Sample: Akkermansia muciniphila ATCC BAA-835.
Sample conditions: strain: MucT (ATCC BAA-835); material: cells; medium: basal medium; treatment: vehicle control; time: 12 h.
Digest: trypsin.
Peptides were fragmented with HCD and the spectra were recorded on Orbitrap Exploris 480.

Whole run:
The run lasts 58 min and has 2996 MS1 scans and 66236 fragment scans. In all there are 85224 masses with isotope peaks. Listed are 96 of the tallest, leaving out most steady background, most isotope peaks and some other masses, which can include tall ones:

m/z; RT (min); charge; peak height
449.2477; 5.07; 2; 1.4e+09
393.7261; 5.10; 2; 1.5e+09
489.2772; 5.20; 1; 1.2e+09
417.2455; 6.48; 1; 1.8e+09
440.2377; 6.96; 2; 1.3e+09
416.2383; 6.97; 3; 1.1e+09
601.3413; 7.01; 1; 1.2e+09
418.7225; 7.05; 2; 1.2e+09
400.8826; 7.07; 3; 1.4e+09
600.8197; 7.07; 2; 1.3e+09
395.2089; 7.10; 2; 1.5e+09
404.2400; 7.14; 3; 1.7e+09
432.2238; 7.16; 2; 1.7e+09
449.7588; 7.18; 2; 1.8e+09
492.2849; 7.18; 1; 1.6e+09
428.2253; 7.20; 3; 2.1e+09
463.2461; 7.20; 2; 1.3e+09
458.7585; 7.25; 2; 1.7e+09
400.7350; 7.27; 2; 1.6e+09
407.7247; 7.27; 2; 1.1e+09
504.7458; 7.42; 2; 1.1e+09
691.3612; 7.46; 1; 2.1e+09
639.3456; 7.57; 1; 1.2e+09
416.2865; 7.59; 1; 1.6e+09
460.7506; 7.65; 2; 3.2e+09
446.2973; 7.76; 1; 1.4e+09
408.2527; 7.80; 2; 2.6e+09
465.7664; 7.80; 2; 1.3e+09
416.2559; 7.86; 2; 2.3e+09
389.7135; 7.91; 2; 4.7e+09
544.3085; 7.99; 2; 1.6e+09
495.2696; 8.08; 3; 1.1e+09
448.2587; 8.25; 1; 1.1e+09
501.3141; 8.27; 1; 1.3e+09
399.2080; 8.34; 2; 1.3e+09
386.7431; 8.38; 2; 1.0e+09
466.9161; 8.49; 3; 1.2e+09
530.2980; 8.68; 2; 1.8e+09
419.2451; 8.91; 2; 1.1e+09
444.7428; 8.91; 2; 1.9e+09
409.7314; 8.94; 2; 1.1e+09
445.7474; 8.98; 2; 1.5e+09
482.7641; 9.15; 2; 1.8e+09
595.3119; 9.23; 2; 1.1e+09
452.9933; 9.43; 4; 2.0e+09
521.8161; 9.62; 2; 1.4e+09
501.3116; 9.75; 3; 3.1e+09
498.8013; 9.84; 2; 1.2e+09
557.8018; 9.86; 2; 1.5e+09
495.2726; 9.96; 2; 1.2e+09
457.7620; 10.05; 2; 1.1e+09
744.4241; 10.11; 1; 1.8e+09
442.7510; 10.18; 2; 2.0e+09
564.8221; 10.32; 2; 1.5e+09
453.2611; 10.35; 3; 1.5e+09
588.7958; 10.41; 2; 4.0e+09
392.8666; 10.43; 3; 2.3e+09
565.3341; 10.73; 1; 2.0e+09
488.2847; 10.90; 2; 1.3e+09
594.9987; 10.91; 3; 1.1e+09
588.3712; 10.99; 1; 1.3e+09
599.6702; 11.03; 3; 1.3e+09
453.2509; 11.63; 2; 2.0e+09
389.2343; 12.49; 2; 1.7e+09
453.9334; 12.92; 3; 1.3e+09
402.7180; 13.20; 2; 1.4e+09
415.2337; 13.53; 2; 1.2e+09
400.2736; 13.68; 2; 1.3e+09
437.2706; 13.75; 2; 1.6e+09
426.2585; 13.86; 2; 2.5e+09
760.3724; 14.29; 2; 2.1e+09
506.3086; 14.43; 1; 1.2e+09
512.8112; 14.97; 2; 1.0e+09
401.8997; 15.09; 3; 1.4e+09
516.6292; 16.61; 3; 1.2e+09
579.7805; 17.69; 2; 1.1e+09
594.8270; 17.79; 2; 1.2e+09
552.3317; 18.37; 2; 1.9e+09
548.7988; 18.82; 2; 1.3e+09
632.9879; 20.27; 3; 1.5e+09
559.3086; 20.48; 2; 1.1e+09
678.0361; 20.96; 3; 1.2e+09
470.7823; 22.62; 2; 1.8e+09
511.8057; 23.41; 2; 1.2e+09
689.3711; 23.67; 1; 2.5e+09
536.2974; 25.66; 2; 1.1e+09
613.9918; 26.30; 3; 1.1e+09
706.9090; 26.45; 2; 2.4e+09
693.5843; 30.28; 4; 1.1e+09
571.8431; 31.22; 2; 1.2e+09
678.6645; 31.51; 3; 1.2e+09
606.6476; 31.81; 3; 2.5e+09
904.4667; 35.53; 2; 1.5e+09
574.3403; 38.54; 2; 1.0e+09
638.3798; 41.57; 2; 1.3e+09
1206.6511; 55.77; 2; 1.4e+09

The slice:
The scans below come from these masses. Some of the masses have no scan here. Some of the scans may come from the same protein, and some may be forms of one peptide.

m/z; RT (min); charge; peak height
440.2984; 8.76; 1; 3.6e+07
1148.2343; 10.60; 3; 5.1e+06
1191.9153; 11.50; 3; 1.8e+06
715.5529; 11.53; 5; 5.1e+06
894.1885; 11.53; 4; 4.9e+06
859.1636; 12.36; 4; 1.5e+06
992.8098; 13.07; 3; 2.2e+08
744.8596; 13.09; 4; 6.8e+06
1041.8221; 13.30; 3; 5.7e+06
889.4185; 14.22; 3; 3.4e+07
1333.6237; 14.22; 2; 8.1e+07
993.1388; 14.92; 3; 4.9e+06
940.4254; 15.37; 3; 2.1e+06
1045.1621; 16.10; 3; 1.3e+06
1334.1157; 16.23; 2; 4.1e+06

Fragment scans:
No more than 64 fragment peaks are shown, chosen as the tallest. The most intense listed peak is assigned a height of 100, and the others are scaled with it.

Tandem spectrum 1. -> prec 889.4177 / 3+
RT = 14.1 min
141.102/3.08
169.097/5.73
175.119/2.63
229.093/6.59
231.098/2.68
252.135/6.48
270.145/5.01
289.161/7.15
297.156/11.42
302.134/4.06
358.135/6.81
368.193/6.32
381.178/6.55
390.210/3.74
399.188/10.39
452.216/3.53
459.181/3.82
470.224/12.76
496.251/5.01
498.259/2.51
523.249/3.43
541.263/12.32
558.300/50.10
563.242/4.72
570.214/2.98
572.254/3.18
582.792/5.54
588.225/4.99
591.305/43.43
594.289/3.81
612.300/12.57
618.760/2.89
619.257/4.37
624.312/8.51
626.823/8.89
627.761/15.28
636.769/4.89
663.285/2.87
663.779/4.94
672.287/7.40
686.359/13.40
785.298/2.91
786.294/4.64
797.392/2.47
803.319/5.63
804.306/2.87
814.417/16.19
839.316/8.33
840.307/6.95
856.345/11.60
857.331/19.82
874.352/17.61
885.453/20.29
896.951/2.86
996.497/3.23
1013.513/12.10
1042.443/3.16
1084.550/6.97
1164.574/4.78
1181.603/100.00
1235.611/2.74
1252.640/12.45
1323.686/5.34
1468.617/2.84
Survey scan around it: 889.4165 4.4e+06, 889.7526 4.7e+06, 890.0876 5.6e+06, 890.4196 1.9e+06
Interpretation: NNETENTAPATEAAAPAQAQQPATGGR
Probability: 0.99
Explained peaks:
141.102	internal AP-CO
169.097	internal AP
175.119	y1+
229.093	b2+
231.098	internal ET
252.135	internal TAP-H2O
270.145	internal TAP
289.161	y3+
297.156	internal PAQ
302.134	internal ATE
358.135	b3+
368.193	internal APAQ
390.210	y4+
399.188	internal PATE
459.181	b4+
470.224	internal PATEA
496.251	internal PAQAQ
498.259	y10-H2O++
541.263	internal PATEAA
558.300	y6+
570.214	b5-H2O+
582.792	y12-NH3++
588.225	b5+
591.305	y12++
624.312	internal PAQAQQ
626.823	y13++
686.359	y7+
786.294	b7-NH3+
797.392	y8-NH3+
803.319	b7+
814.417	y8+
856.345	b8-H2O+
857.331	b8-NH3+
874.352	b8+
885.453	y9+
896.951	y19++
1013.513	y10+
1042.443	b10+
1084.550	y11+
1164.574	y12-NH3+
1181.603	y12+
1235.611	y13-NH3+
1252.640	y13+
1323.686	y14+
1468.617	b15-NH3+

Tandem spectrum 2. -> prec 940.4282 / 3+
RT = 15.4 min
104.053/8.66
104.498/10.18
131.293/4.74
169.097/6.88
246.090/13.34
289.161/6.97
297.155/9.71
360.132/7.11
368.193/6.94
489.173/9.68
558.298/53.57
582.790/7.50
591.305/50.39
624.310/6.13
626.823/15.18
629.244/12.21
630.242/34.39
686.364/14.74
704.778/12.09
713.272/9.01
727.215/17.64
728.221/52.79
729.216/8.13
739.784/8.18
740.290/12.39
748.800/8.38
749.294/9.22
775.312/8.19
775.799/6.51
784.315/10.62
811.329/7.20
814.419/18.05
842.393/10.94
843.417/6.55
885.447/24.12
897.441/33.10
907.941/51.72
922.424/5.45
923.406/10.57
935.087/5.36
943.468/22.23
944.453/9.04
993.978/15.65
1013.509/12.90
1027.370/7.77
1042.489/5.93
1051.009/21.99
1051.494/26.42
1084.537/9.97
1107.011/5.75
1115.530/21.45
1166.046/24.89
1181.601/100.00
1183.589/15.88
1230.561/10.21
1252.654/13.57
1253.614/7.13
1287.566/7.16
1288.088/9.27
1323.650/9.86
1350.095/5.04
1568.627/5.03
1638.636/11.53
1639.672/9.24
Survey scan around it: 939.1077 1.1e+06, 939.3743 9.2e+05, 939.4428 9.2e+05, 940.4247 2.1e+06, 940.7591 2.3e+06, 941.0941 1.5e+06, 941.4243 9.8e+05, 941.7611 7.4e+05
Relative to scan 1, the neutral mass is about 153.03 Da heavier. The peaks in common include scan 1's y8+, y9+, y10+, y11+, y12+, y12++, y13+ and y13++.
Interpretation: MNNETENTAPATEAAAPAQAQQPATGGR, carrying a sodium ion in place of a proton (+21.982 Da) at an undetermined site
Probability: 0.90
Explained peaks:
104.053	immonium M
169.097	internal AP
246.090	b2+
289.161	y3+
297.155	internal PAQ
360.132	b3+
368.193	internal APAQ
489.173	b4+
558.298	y6+
582.790	y12-NH3++
591.305	y12++
624.310	internal PAQAQQ
626.823	y13++
686.364	y7+
814.419	y8+
885.447	y9+
907.941	y19++
943.468	y20++
993.978	y21++
1013.509	y10+
1042.489	y22-NH3++
1051.009	y22++
1084.537	y11+
1107.011	y23-NH3++
1115.530	y23++
1166.046	y24++
1181.601	y12+
1230.561	y25++
1252.654	y13+
1638.636	b16+

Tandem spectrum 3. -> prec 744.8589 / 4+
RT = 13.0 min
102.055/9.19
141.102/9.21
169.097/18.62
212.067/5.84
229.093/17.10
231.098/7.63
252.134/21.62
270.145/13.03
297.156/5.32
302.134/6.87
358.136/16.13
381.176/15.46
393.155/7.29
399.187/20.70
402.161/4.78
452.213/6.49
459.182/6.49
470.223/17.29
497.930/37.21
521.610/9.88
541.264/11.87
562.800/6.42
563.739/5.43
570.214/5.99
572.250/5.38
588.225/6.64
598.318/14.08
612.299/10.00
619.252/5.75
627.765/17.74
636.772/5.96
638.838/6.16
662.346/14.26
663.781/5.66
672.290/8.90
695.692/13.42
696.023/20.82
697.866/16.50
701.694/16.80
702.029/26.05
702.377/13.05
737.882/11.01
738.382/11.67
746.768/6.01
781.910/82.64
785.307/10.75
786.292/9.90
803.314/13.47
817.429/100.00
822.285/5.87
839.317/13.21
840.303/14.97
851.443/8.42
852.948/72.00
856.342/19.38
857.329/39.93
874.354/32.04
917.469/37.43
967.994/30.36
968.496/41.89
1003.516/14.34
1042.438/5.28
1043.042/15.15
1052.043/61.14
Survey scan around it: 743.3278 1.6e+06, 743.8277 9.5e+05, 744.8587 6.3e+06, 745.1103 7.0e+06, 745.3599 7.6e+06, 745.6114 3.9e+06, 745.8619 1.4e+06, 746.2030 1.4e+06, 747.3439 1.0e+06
Against scan 1, the neutral mass is about 310.18 Da heavier. The peaks in common include that scan's b2+, b3+, b4+, b5+, b7+, b8+ and b10+. Shifted by that mass, divided by the ion's charge: that scan's y13++ to 781.910 (y16++ here), y19++ to 1052.043 (y22++ here).
Interpretation: NNETENTAPATEAAAPAQAQQPATGGRGPR
Probability: 0.99
Explained peaks:
102.055	immonium E
141.102	internal AP-CO
169.097	internal AP
212.067	b2-NH3+
229.093	b2+
231.098	internal ET
252.134	internal TAP-H2O
270.145	internal TAP
297.156	internal PAQ
302.134	internal ATE
358.136	b3+
399.187	internal PATE
459.182	b4+
470.223	internal PATEA
497.930	y15+++
521.610	y16+++
541.264	internal PATEAA
562.800	y11++
570.214	b5-H2O+
588.225	b5+
598.318	y12++
662.346	y13++
697.866	y14++
701.694	y22+++
702.029	y22+++ iso1
737.882	y15-NH3++
738.382	y15-NH3++ iso1
781.910	y16++
785.307	b7-H2O+
786.292	b7-NH3+
803.314	b7+
817.429	y17++
851.443	y9-NH3+
852.948	y18++
856.342	b8-H2O+
857.329	b8-NH3+
874.354	b8+
917.469	y19++
967.994	y20++
968.496	y20++ iso1
1003.516	y21++
1042.438	b10+
1043.042	y22-H2O++
1052.043	y22++

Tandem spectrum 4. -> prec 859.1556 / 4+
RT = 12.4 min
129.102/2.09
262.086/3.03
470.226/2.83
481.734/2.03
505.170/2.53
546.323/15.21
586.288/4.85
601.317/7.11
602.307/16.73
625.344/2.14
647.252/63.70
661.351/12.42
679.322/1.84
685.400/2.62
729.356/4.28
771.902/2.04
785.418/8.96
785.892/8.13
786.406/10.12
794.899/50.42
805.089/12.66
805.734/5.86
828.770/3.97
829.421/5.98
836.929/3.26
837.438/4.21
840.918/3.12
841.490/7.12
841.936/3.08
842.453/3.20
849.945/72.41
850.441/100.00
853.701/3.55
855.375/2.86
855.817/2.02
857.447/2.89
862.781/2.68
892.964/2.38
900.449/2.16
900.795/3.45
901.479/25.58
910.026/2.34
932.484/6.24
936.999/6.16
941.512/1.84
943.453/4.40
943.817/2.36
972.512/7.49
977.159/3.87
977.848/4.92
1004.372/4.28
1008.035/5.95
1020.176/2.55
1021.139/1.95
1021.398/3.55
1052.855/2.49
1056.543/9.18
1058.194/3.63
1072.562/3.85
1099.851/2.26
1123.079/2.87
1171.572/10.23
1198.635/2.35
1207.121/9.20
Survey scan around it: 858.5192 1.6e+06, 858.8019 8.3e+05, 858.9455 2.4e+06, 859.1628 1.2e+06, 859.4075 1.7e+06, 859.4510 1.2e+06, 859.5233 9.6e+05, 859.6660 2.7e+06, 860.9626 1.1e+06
Interpretation: M[Oxidation]NNETENTAPATEAAAPAQAQQPATGGRGPRGPR
Probability: 0.90
Explained peaks:
262.086	b2+
505.170	b4+
601.317	y18+++
805.089	y25+++
828.770	y26+++
892.964	y18-NH3++
900.449	y28+++
901.479	y18++
936.999	y19++
972.512	y20++
977.159	y30+++
1004.372	b9-NH3+
1008.035	y21++
1020.176	y31+++
1021.398	b9+
1058.194	y32+++
1072.562	y22++
1123.079	y23++
1198.635	y25-NH3++
1207.121	y25++
Further peaks fit a co-eluting peptide: VLSVDRDRDDNATLK (2+, m/z 858.95): y5+ 546.323, y6+ 661.351, b7+ 785.418, y8+ 932.484, b8+ 941.512, b9+ 1056.543, b10+ 1171.572

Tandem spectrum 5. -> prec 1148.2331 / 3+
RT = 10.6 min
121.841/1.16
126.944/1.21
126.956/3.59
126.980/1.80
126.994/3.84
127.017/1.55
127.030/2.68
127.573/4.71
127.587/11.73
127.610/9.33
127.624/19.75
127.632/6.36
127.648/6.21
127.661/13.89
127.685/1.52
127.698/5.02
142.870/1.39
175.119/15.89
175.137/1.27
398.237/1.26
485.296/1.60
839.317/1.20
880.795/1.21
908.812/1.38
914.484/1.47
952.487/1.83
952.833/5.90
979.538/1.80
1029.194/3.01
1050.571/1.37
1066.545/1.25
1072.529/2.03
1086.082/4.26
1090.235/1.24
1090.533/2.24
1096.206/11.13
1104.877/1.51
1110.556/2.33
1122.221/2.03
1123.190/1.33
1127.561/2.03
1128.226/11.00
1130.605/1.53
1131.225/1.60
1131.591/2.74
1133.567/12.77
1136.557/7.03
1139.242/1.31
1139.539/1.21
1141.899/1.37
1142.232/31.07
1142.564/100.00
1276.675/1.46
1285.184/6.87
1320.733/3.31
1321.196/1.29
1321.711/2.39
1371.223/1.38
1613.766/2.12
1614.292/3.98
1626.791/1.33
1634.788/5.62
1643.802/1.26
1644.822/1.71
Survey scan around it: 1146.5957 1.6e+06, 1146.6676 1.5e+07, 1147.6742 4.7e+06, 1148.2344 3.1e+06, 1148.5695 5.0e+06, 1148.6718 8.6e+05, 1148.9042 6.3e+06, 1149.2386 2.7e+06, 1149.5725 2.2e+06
Compared with scan 3, this peptide measures about 466.27 Da heavier. Moved by the same mass, divided by the ion's charge: that scan's y17++ to 1050.571 (y21++ here), y18++ to 1086.082 (y22++ here), y22++ to 1285.184 (y26++ here).
Interpretation: NNETENTAPATEAAAPAQAQQPATGGRGPRGPRR
Probability: 0.60
Lower-ranked matches: anything else (prob. 0.40)
Explained peaks:
175.119	y1+
398.237	y7++
485.296	y4+
979.538	y19++
1029.194	y31+++
1050.571	y21++
1086.082	y22++
1142.232	precursor-H2O+++
1142.564	precursor-NH3+++
1276.675	y26-NH3++
1285.184	y26++
1371.223	y28++
1634.788	b33++

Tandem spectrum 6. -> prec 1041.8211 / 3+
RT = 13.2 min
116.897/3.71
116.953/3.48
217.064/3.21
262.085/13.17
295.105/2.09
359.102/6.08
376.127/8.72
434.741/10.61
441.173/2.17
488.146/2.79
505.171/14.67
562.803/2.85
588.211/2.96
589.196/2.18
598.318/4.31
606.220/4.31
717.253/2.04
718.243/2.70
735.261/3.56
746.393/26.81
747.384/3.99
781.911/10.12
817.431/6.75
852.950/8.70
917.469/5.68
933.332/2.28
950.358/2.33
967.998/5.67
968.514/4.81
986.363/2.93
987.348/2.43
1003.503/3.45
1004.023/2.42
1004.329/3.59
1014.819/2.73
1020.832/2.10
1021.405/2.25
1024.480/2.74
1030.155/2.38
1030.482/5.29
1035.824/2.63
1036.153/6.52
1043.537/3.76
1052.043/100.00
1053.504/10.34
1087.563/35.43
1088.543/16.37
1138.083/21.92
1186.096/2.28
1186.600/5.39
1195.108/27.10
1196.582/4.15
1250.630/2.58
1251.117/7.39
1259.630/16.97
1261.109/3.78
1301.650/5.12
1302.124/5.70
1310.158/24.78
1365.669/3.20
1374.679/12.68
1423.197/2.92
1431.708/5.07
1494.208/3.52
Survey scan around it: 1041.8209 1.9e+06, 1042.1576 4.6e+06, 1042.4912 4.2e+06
Compared with scan 4, this peptide measures about 310.15 Da lighter. The peaks in common include that scan's b2+, b4+ and b9+. Moved by the same mass, divided by the ion's charge: that scan's y18++ to 746.393 (y15++ here), y19++ to 781.911 (y16++ here), y20++ to 817.431 (y17++ here), y21++ to 852.950 (y18++ here), y22++ to 917.469 (y19++ here).
Interpretation: M[Oxidation]NNETENTAPATEAAAPAQAQQPATGGRGPR
Probability: 0.99
Explained peaks:
262.085	b2+
359.102	b3-NH3+
376.127	b3+
434.741	y9++
441.173	b4-CH4SO+
488.146	b4-NH3+
505.171	b4+
562.803	y11++
588.211	b5-H2O+
589.196	b5-NH3+
598.318	y12++
606.220	b5+
717.253	b6-H2O+
718.243	b6-NH3+
735.261	b6+
746.393	y15++
781.911	y16++
817.431	y17++
852.950	y18++
917.469	y19++
933.332	b8-NH3+
950.358	b8+
967.998	y20++
1003.503	y21++
1021.405	b9+
1035.824	precursor-H2O+++
1036.153	precursor-NH3+++
1043.537	y22-NH3++
1052.043	y22++
1087.563	y23++
1138.083	y24++
1186.096	y25-H2O++
1186.600	y25-NH3++
1195.108	y25++
1250.630	y26-H2O++
1251.117	y26-NH3++
1259.630	y26++
1301.650	y27-NH3++
1310.158	y27++
1365.669	y28-H2O++
1374.679	y28++
1423.197	y29-NH3++
1431.708	y29++

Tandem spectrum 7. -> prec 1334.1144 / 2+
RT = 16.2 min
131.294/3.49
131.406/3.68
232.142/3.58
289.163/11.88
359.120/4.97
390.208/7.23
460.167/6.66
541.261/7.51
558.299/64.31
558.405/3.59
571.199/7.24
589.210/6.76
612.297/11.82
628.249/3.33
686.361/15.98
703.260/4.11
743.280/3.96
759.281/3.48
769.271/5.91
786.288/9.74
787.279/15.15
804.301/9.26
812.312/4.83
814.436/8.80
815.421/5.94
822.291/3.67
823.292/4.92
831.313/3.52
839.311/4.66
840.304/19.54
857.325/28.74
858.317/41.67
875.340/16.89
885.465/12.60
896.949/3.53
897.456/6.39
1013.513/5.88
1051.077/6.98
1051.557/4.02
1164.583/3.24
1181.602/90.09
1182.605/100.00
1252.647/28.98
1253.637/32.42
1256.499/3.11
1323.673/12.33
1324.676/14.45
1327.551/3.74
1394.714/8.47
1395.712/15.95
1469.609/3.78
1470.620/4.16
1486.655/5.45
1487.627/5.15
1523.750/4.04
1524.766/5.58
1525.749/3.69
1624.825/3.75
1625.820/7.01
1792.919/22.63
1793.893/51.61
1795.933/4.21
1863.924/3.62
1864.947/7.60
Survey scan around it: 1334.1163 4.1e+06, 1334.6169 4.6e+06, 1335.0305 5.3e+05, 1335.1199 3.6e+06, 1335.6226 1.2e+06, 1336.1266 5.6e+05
Against scan 1, this peptide measures about 0.98 Da heavier. The peaks in common include that scan's y6+, y7+, y9+, y10+, y12+, y13+, y14+ and y19++. Moved by the same mass: that scan's b3+ to 359.120, b4+ to 460.167, b5+ to 589.210, b7+ to 804.301, b8+ to 875.340.
Interpretation: NN[Deamidated]ETENTAPATEAAAPAQAQQPATGGR
Probability: 0.80
Lower-ranked matches: N[Deamidated]NETENTAPATEAAAPAQAQQPATGGR (prob. 0.15)
Same sequence; the site is what is uncertain.
Explained peaks under the best match:
232.142	y2+
289.163	y3+
359.120	b3+
390.208	y4+
460.167	b4+
541.261	internal PATEAA
558.299	y6+
571.199	b5-H2O+
589.210	b5+
686.361	y7+
703.260	b6+
786.288	b7-H2O+
787.279	b7-NH3+
804.301	b7+
857.325	b8-H2O+
858.317	b8-NH3+
875.340	b8+
885.465	y9+
896.949	y19++
897.456	y19++ iso1
1013.513	y10+
1164.583	y12-NH3+
1181.602	y12+
1182.605	y12+ iso1
1252.647	y13+
1256.499	b12-NH3+
1323.673	y14+
1324.676	y14+ iso1
1327.551	b13-NH3+
1394.714	y15+
1469.609	b15-NH3+
1470.620	b15-NH3+ iso1
1486.655	b15+
1523.750	y16+
1524.766	y16+ iso1
1624.825	y17+
1625.820	y17+ iso1
1792.919	y19+
1863.924	y20+

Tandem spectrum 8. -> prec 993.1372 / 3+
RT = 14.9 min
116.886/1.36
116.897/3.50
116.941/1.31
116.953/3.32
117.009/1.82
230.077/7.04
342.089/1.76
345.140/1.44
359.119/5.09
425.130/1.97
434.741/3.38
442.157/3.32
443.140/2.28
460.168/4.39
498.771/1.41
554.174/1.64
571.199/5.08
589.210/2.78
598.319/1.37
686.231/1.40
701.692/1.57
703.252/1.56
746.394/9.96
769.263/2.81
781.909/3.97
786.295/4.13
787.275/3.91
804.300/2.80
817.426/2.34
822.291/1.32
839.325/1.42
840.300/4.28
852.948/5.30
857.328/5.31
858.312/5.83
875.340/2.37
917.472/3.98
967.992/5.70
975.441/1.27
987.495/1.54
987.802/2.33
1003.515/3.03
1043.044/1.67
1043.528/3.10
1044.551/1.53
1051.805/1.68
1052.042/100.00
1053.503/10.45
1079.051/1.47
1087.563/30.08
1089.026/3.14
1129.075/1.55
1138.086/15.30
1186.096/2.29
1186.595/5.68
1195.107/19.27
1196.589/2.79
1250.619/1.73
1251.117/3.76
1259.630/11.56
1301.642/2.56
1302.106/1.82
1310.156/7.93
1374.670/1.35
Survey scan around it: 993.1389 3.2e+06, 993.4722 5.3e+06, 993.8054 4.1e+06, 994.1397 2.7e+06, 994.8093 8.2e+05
Relative to scan 3, this peptide measures about 0.98 Da heavier. Shared peaks include scan 3's y12++, y16++, y17++, y18++, y19++, y20++, y21++ and y22++. Shifted by that mass: scan 3's b2+ to 230.077, b3+ to 359.119, b4+ to 460.168, b5+ to 589.210, b7+ to 804.300.
Interpretation: N[Deamidated]NETENTAPATEAAAPAQAQQPATGGRGPR
Probability: 0.60
Lower-ranked matches: NN[Deamidated]ETENTAPATEAAAPAQAQQPATGGRGPR (prob. 0.40)
Same sequence; the site is what is uncertain.
Explained peaks under the best match:
230.077	b2+
342.089	b3-NH3+
345.140	internal NET
359.119	b3+
434.741	y9++
442.157	b4-H2O+
443.140	b4-NH3+
460.168	b4+
498.771	y10++
571.199	b5-H2O+
589.210	b5+
598.319	y12++
686.231	b6-NH3+
703.252	b6+
746.394	y15++
781.909	y16++
786.295	b7-H2O+
787.275	b7-NH3+
804.300	b7+
817.426	y17++
852.948	y18++
857.328	b8-H2O+
858.312	b8-NH3+
875.340	b8+
917.472	y19++
967.992	y20++
1003.515	y21++
1043.044	y22-H2O++
1043.528	y22-NH3++
1052.042	y22++
1079.051	y23-NH3++
1087.563	y23++
1129.075	y24-H2O++
1138.086	y24++
1186.096	y25-H2O++
1186.595	y25-NH3++
1195.107	y25++
1250.619	y26-H2O++
1251.117	y26-NH3++
1259.630	y26++
1301.642	y27-NH3++
1310.156	y27++
1374.670	y28++

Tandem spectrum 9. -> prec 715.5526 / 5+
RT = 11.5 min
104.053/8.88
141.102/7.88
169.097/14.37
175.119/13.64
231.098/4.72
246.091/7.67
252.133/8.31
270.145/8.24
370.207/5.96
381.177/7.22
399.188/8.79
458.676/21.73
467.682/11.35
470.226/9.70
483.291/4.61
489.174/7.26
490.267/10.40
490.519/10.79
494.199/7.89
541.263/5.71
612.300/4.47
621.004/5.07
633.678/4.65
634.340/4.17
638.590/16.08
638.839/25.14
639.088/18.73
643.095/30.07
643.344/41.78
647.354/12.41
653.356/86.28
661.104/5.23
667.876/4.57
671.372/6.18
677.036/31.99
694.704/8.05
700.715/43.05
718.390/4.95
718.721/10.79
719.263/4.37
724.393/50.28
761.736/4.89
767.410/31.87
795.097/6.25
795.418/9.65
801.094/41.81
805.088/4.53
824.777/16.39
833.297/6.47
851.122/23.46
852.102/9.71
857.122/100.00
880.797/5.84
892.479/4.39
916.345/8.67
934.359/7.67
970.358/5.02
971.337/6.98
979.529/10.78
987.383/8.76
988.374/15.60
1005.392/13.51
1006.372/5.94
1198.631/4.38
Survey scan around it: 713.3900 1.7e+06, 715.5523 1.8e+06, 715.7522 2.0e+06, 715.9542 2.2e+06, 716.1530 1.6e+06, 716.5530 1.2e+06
Interpretation: MNNETENTAPATEAAAPAQAQQPATGGRGPRGPRR
Probability: 0.90
Explained peaks:
104.053	immonium M
141.102	internal AP-CO
169.097	internal AP
175.119	y1+
231.098	internal ET
246.091	b2+
252.133	internal TAP-H2O
270.145	internal TAP
399.188	internal PATE
470.226	internal PATEA
489.174	b4+
541.263	internal PATEAA
621.004	y18+++
653.356	y19+++
667.876	y13++
677.036	y20+++
700.715	y21+++
719.263	b6+
724.393	y22+++
767.410	y23+++
801.094	y24+++
824.777	y25+++
857.122	y26+++
880.797	y27+++
916.345	b8-H2O+
934.359	b8+
979.529	y19++
987.383	b9-H2O+
988.374	b9-NH3+
1005.392	b9+

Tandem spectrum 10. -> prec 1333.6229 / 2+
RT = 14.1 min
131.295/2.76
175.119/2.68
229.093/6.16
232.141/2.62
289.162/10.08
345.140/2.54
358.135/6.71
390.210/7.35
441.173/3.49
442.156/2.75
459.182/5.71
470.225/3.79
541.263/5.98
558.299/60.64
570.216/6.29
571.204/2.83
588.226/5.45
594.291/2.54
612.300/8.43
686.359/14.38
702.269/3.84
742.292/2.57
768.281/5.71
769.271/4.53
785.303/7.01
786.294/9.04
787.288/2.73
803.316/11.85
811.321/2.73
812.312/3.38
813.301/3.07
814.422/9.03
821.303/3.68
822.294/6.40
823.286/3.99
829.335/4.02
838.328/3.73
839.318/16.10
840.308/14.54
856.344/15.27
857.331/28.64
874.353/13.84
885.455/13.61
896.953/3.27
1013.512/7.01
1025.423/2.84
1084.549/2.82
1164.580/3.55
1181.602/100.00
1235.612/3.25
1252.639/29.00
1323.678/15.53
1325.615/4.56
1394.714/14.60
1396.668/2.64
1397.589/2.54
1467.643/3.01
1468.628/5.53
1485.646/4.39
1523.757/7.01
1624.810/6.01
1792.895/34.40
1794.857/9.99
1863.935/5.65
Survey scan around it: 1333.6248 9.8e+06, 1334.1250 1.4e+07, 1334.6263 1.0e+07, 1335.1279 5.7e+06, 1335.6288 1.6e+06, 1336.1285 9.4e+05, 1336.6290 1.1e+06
Same neutral mass as scan 1, at another charge and at about the same time. Shared peaks include scan 1's y8+, y9+, y10+, y11+, y12+, y13+, y14+ and y19++.
Interpretation: NNETENTAPATEAAAPAQAQQPATGGR
Probability: 0.99
Explained peaks:
175.119	y1+
229.093	b2+
232.141	y2+
289.162	y3+
345.140	internal NET
358.135	b3+
390.210	y4+
441.173	b4-H2O+
442.156	b4-NH3+
459.182	b4+
470.225	internal PATEA
541.263	internal PATEAA
558.299	y6+
570.216	b5-H2O+
571.204	b5-NH3+
588.226	b5+
686.359	y7+
702.269	b6+
785.303	b7-H2O+
786.294	b7-NH3+
803.316	b7+
814.422	y8+
856.344	b8-H2O+
857.331	b8-NH3+
874.353	b8+
885.455	y9+
896.953	y19++
1013.512	y10+
1025.423	b10-NH3+
1084.549	y11+
1164.580	y12-NH3+
1181.602	y12+
1235.612	y13-NH3+
1252.639	y13+
1323.678	y14+
1394.714	y15+
1397.589	b14-NH3+
1467.643	b15-H2O+
1468.628	b15-NH3+
1485.646	b15+
1523.757	y16+
1624.810	y17+
1792.895	y19+
1863.935	y20+

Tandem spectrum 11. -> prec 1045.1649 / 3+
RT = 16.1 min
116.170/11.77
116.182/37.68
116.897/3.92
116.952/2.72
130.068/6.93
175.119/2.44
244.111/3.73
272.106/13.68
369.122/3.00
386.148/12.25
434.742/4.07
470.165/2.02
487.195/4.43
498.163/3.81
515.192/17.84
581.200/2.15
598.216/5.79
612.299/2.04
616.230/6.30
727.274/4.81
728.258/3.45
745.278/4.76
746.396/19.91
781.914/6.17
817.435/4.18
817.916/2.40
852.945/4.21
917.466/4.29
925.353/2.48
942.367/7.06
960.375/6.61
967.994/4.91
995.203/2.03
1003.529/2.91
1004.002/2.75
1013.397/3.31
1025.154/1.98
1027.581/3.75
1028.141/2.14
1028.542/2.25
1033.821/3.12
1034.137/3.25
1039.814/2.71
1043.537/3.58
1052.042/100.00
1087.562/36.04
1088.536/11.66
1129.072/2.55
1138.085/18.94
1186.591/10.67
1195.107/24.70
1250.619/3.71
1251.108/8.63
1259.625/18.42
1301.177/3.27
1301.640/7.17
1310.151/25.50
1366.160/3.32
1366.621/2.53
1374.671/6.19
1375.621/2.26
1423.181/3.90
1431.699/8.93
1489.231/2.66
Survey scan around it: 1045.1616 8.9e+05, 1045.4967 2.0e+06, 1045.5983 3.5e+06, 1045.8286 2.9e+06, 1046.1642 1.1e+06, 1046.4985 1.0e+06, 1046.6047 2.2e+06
Relative to scan 6, this peptide measures about 10.03 Da heavier. Recurring here: that scan's y22++, y23++, y24++, y25++, y26++, y27++, y28++ and y29++. Shifted by that mass: scan 6's b3+ to 386.148, b4+ to 515.192, b6+ to 745.278, b8+ to 960.375.
Interpretation: [Delta:H(2)C(2)]-MNNETENTAPATEAAAPAQAQQPATGGRGPR
Probability: 0.85
Lower-ranked matches: anything else (prob. 0.15)
Explained peaks:
130.068	a1+
175.119	y1+
244.111	a2+
272.106	b2+
369.122	b3-NH3+
386.148	b3+
434.742	y9++
487.195	a4+
498.163	b4-NH3+
515.192	b4+
616.230	b5+
727.274	b6-H2O+
728.258	b6-NH3+
745.278	b6+
746.396	y15++
781.914	y16++
817.435	y17++
852.945	y18++
917.466	y19++
942.367	b8-H2O+
960.375	b8+
967.994	y20++
1003.529	y21++
1013.397	b9-H2O+
1043.537	y22-NH3++
1052.042	y22++
1087.562	y23++
1129.072	y24-H2O++
1138.085	y24++
1186.591	y25-NH3++
1195.107	y25++
1250.619	y26-H2O++
1251.108	y26-NH3++
1259.625	y26++
1301.640	y27-NH3++
1310.151	y27++
1366.160	y28-NH3++
1374.671	y28++
1423.181	y29-NH3++
1431.699	y29++

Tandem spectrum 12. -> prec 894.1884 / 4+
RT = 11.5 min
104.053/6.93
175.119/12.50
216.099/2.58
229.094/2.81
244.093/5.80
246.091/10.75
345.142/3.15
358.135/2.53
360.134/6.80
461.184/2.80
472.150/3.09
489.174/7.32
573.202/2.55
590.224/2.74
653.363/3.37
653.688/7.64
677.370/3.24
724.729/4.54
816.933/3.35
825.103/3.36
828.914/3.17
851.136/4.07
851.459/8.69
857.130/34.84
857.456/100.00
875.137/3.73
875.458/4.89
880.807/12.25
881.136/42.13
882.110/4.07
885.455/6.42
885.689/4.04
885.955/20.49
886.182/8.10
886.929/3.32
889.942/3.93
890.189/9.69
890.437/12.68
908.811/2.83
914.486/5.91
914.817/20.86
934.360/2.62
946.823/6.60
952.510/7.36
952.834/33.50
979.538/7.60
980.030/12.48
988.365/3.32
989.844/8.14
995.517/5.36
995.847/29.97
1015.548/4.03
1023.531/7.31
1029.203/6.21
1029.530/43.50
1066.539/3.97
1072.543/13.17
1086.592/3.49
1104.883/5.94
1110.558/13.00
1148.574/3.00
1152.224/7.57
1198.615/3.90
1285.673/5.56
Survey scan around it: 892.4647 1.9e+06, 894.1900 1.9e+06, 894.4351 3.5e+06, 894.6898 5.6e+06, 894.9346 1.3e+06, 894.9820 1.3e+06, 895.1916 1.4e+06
The same neutral mass as scan 9, at another charge and at about the same time. The peaks in common include that scan's b2+, b4+, b8+, y1+, y19++, y19+++, y26+++ and y27+++.
Interpretation: MNNETENTAPATEAAAPAQAQQPATGGRGPRGPRR
Probability: 0.90
Explained peaks:
104.053	immonium M
175.119	y1+
216.099	internal TGG
246.091	b2+
345.142	internal NET
358.135	internal NNE
360.134	b3+
461.184	a4+
472.150	b4-NH3+
489.174	b4+
573.202	b5-NH3+
590.224	b5+
653.363	y19+++
857.130	y26+++
880.807	y27+++
889.942	precursor-NH3++++
890.189	precursor-NH3++++ iso1
890.437	precursor-NH3++++ iso2
914.486	y28+++
934.360	b8+
952.510	y29+++
979.538	y19++
988.365	b9-NH3+
995.517	y30+++
1029.203	y31+++

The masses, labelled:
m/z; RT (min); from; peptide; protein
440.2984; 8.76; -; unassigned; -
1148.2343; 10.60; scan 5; NNETENTAPATEAAAPAQAQQPATGGRGPRGPRR (uncertain); rpsE, if the peptide is right
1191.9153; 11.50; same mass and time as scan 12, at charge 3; MNNETENTAPATEAAAPAQAQQPATGGRGPRGPRR; rpsE
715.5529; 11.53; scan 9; MNNETENTAPATEAAAPAQAQQPATGGRGPRGPRR; rpsE
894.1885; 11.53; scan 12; MNNETENTAPATEAAAPAQAQQPATGGRGPRGPRR; rpsE
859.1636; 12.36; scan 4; M[Oxidation]NNETENTAPATEAAAPAQAQQPATGGRGPRGPR; rpsE
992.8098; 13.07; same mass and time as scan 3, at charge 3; NNETENTAPATEAAAPAQAQQPATGGRGPR; rpsE
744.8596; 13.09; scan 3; NNETENTAPATEAAAPAQAQQPATGGRGPR; rpsE
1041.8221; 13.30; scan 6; M[Oxidation]NNETENTAPATEAAAPAQAQQPATGGRGPR; rpsE
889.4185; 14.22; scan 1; NNETENTAPATEAAAPAQAQQPATGGR; rpsE
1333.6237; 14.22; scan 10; NNETENTAPATEAAAPAQAQQPATGGR; rpsE
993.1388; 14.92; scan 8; N[Deamidated]NETENTAPATEAAAPAQAQQPATGGRGPR (site uncertain); rpsE
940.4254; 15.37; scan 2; MNNETENTAPATEAAAPAQAQQPATGGR plus a sodium ion in place of a proton (+21.982 Da), site not determined; rpsE
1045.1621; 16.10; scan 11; [Delta:H(2)C(2)]-MNNETENTAPATEAAAPAQAQQPATGGRGPR; rpsE
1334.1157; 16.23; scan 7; NN[Deamidated]ETENTAPATEAAAPAQAQQPATGGR (site uncertain); rpsE

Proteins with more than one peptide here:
- Scans 1, 2, 3, 4, 6, 7, 8, 9, 10, 11 and 12: 6 peptides of Small ribosomal subunit protein uS5 (rpsE, A0A2N8I790). These scans cover residues 1-35 of its 220 residues. Scan 5 may belong here too.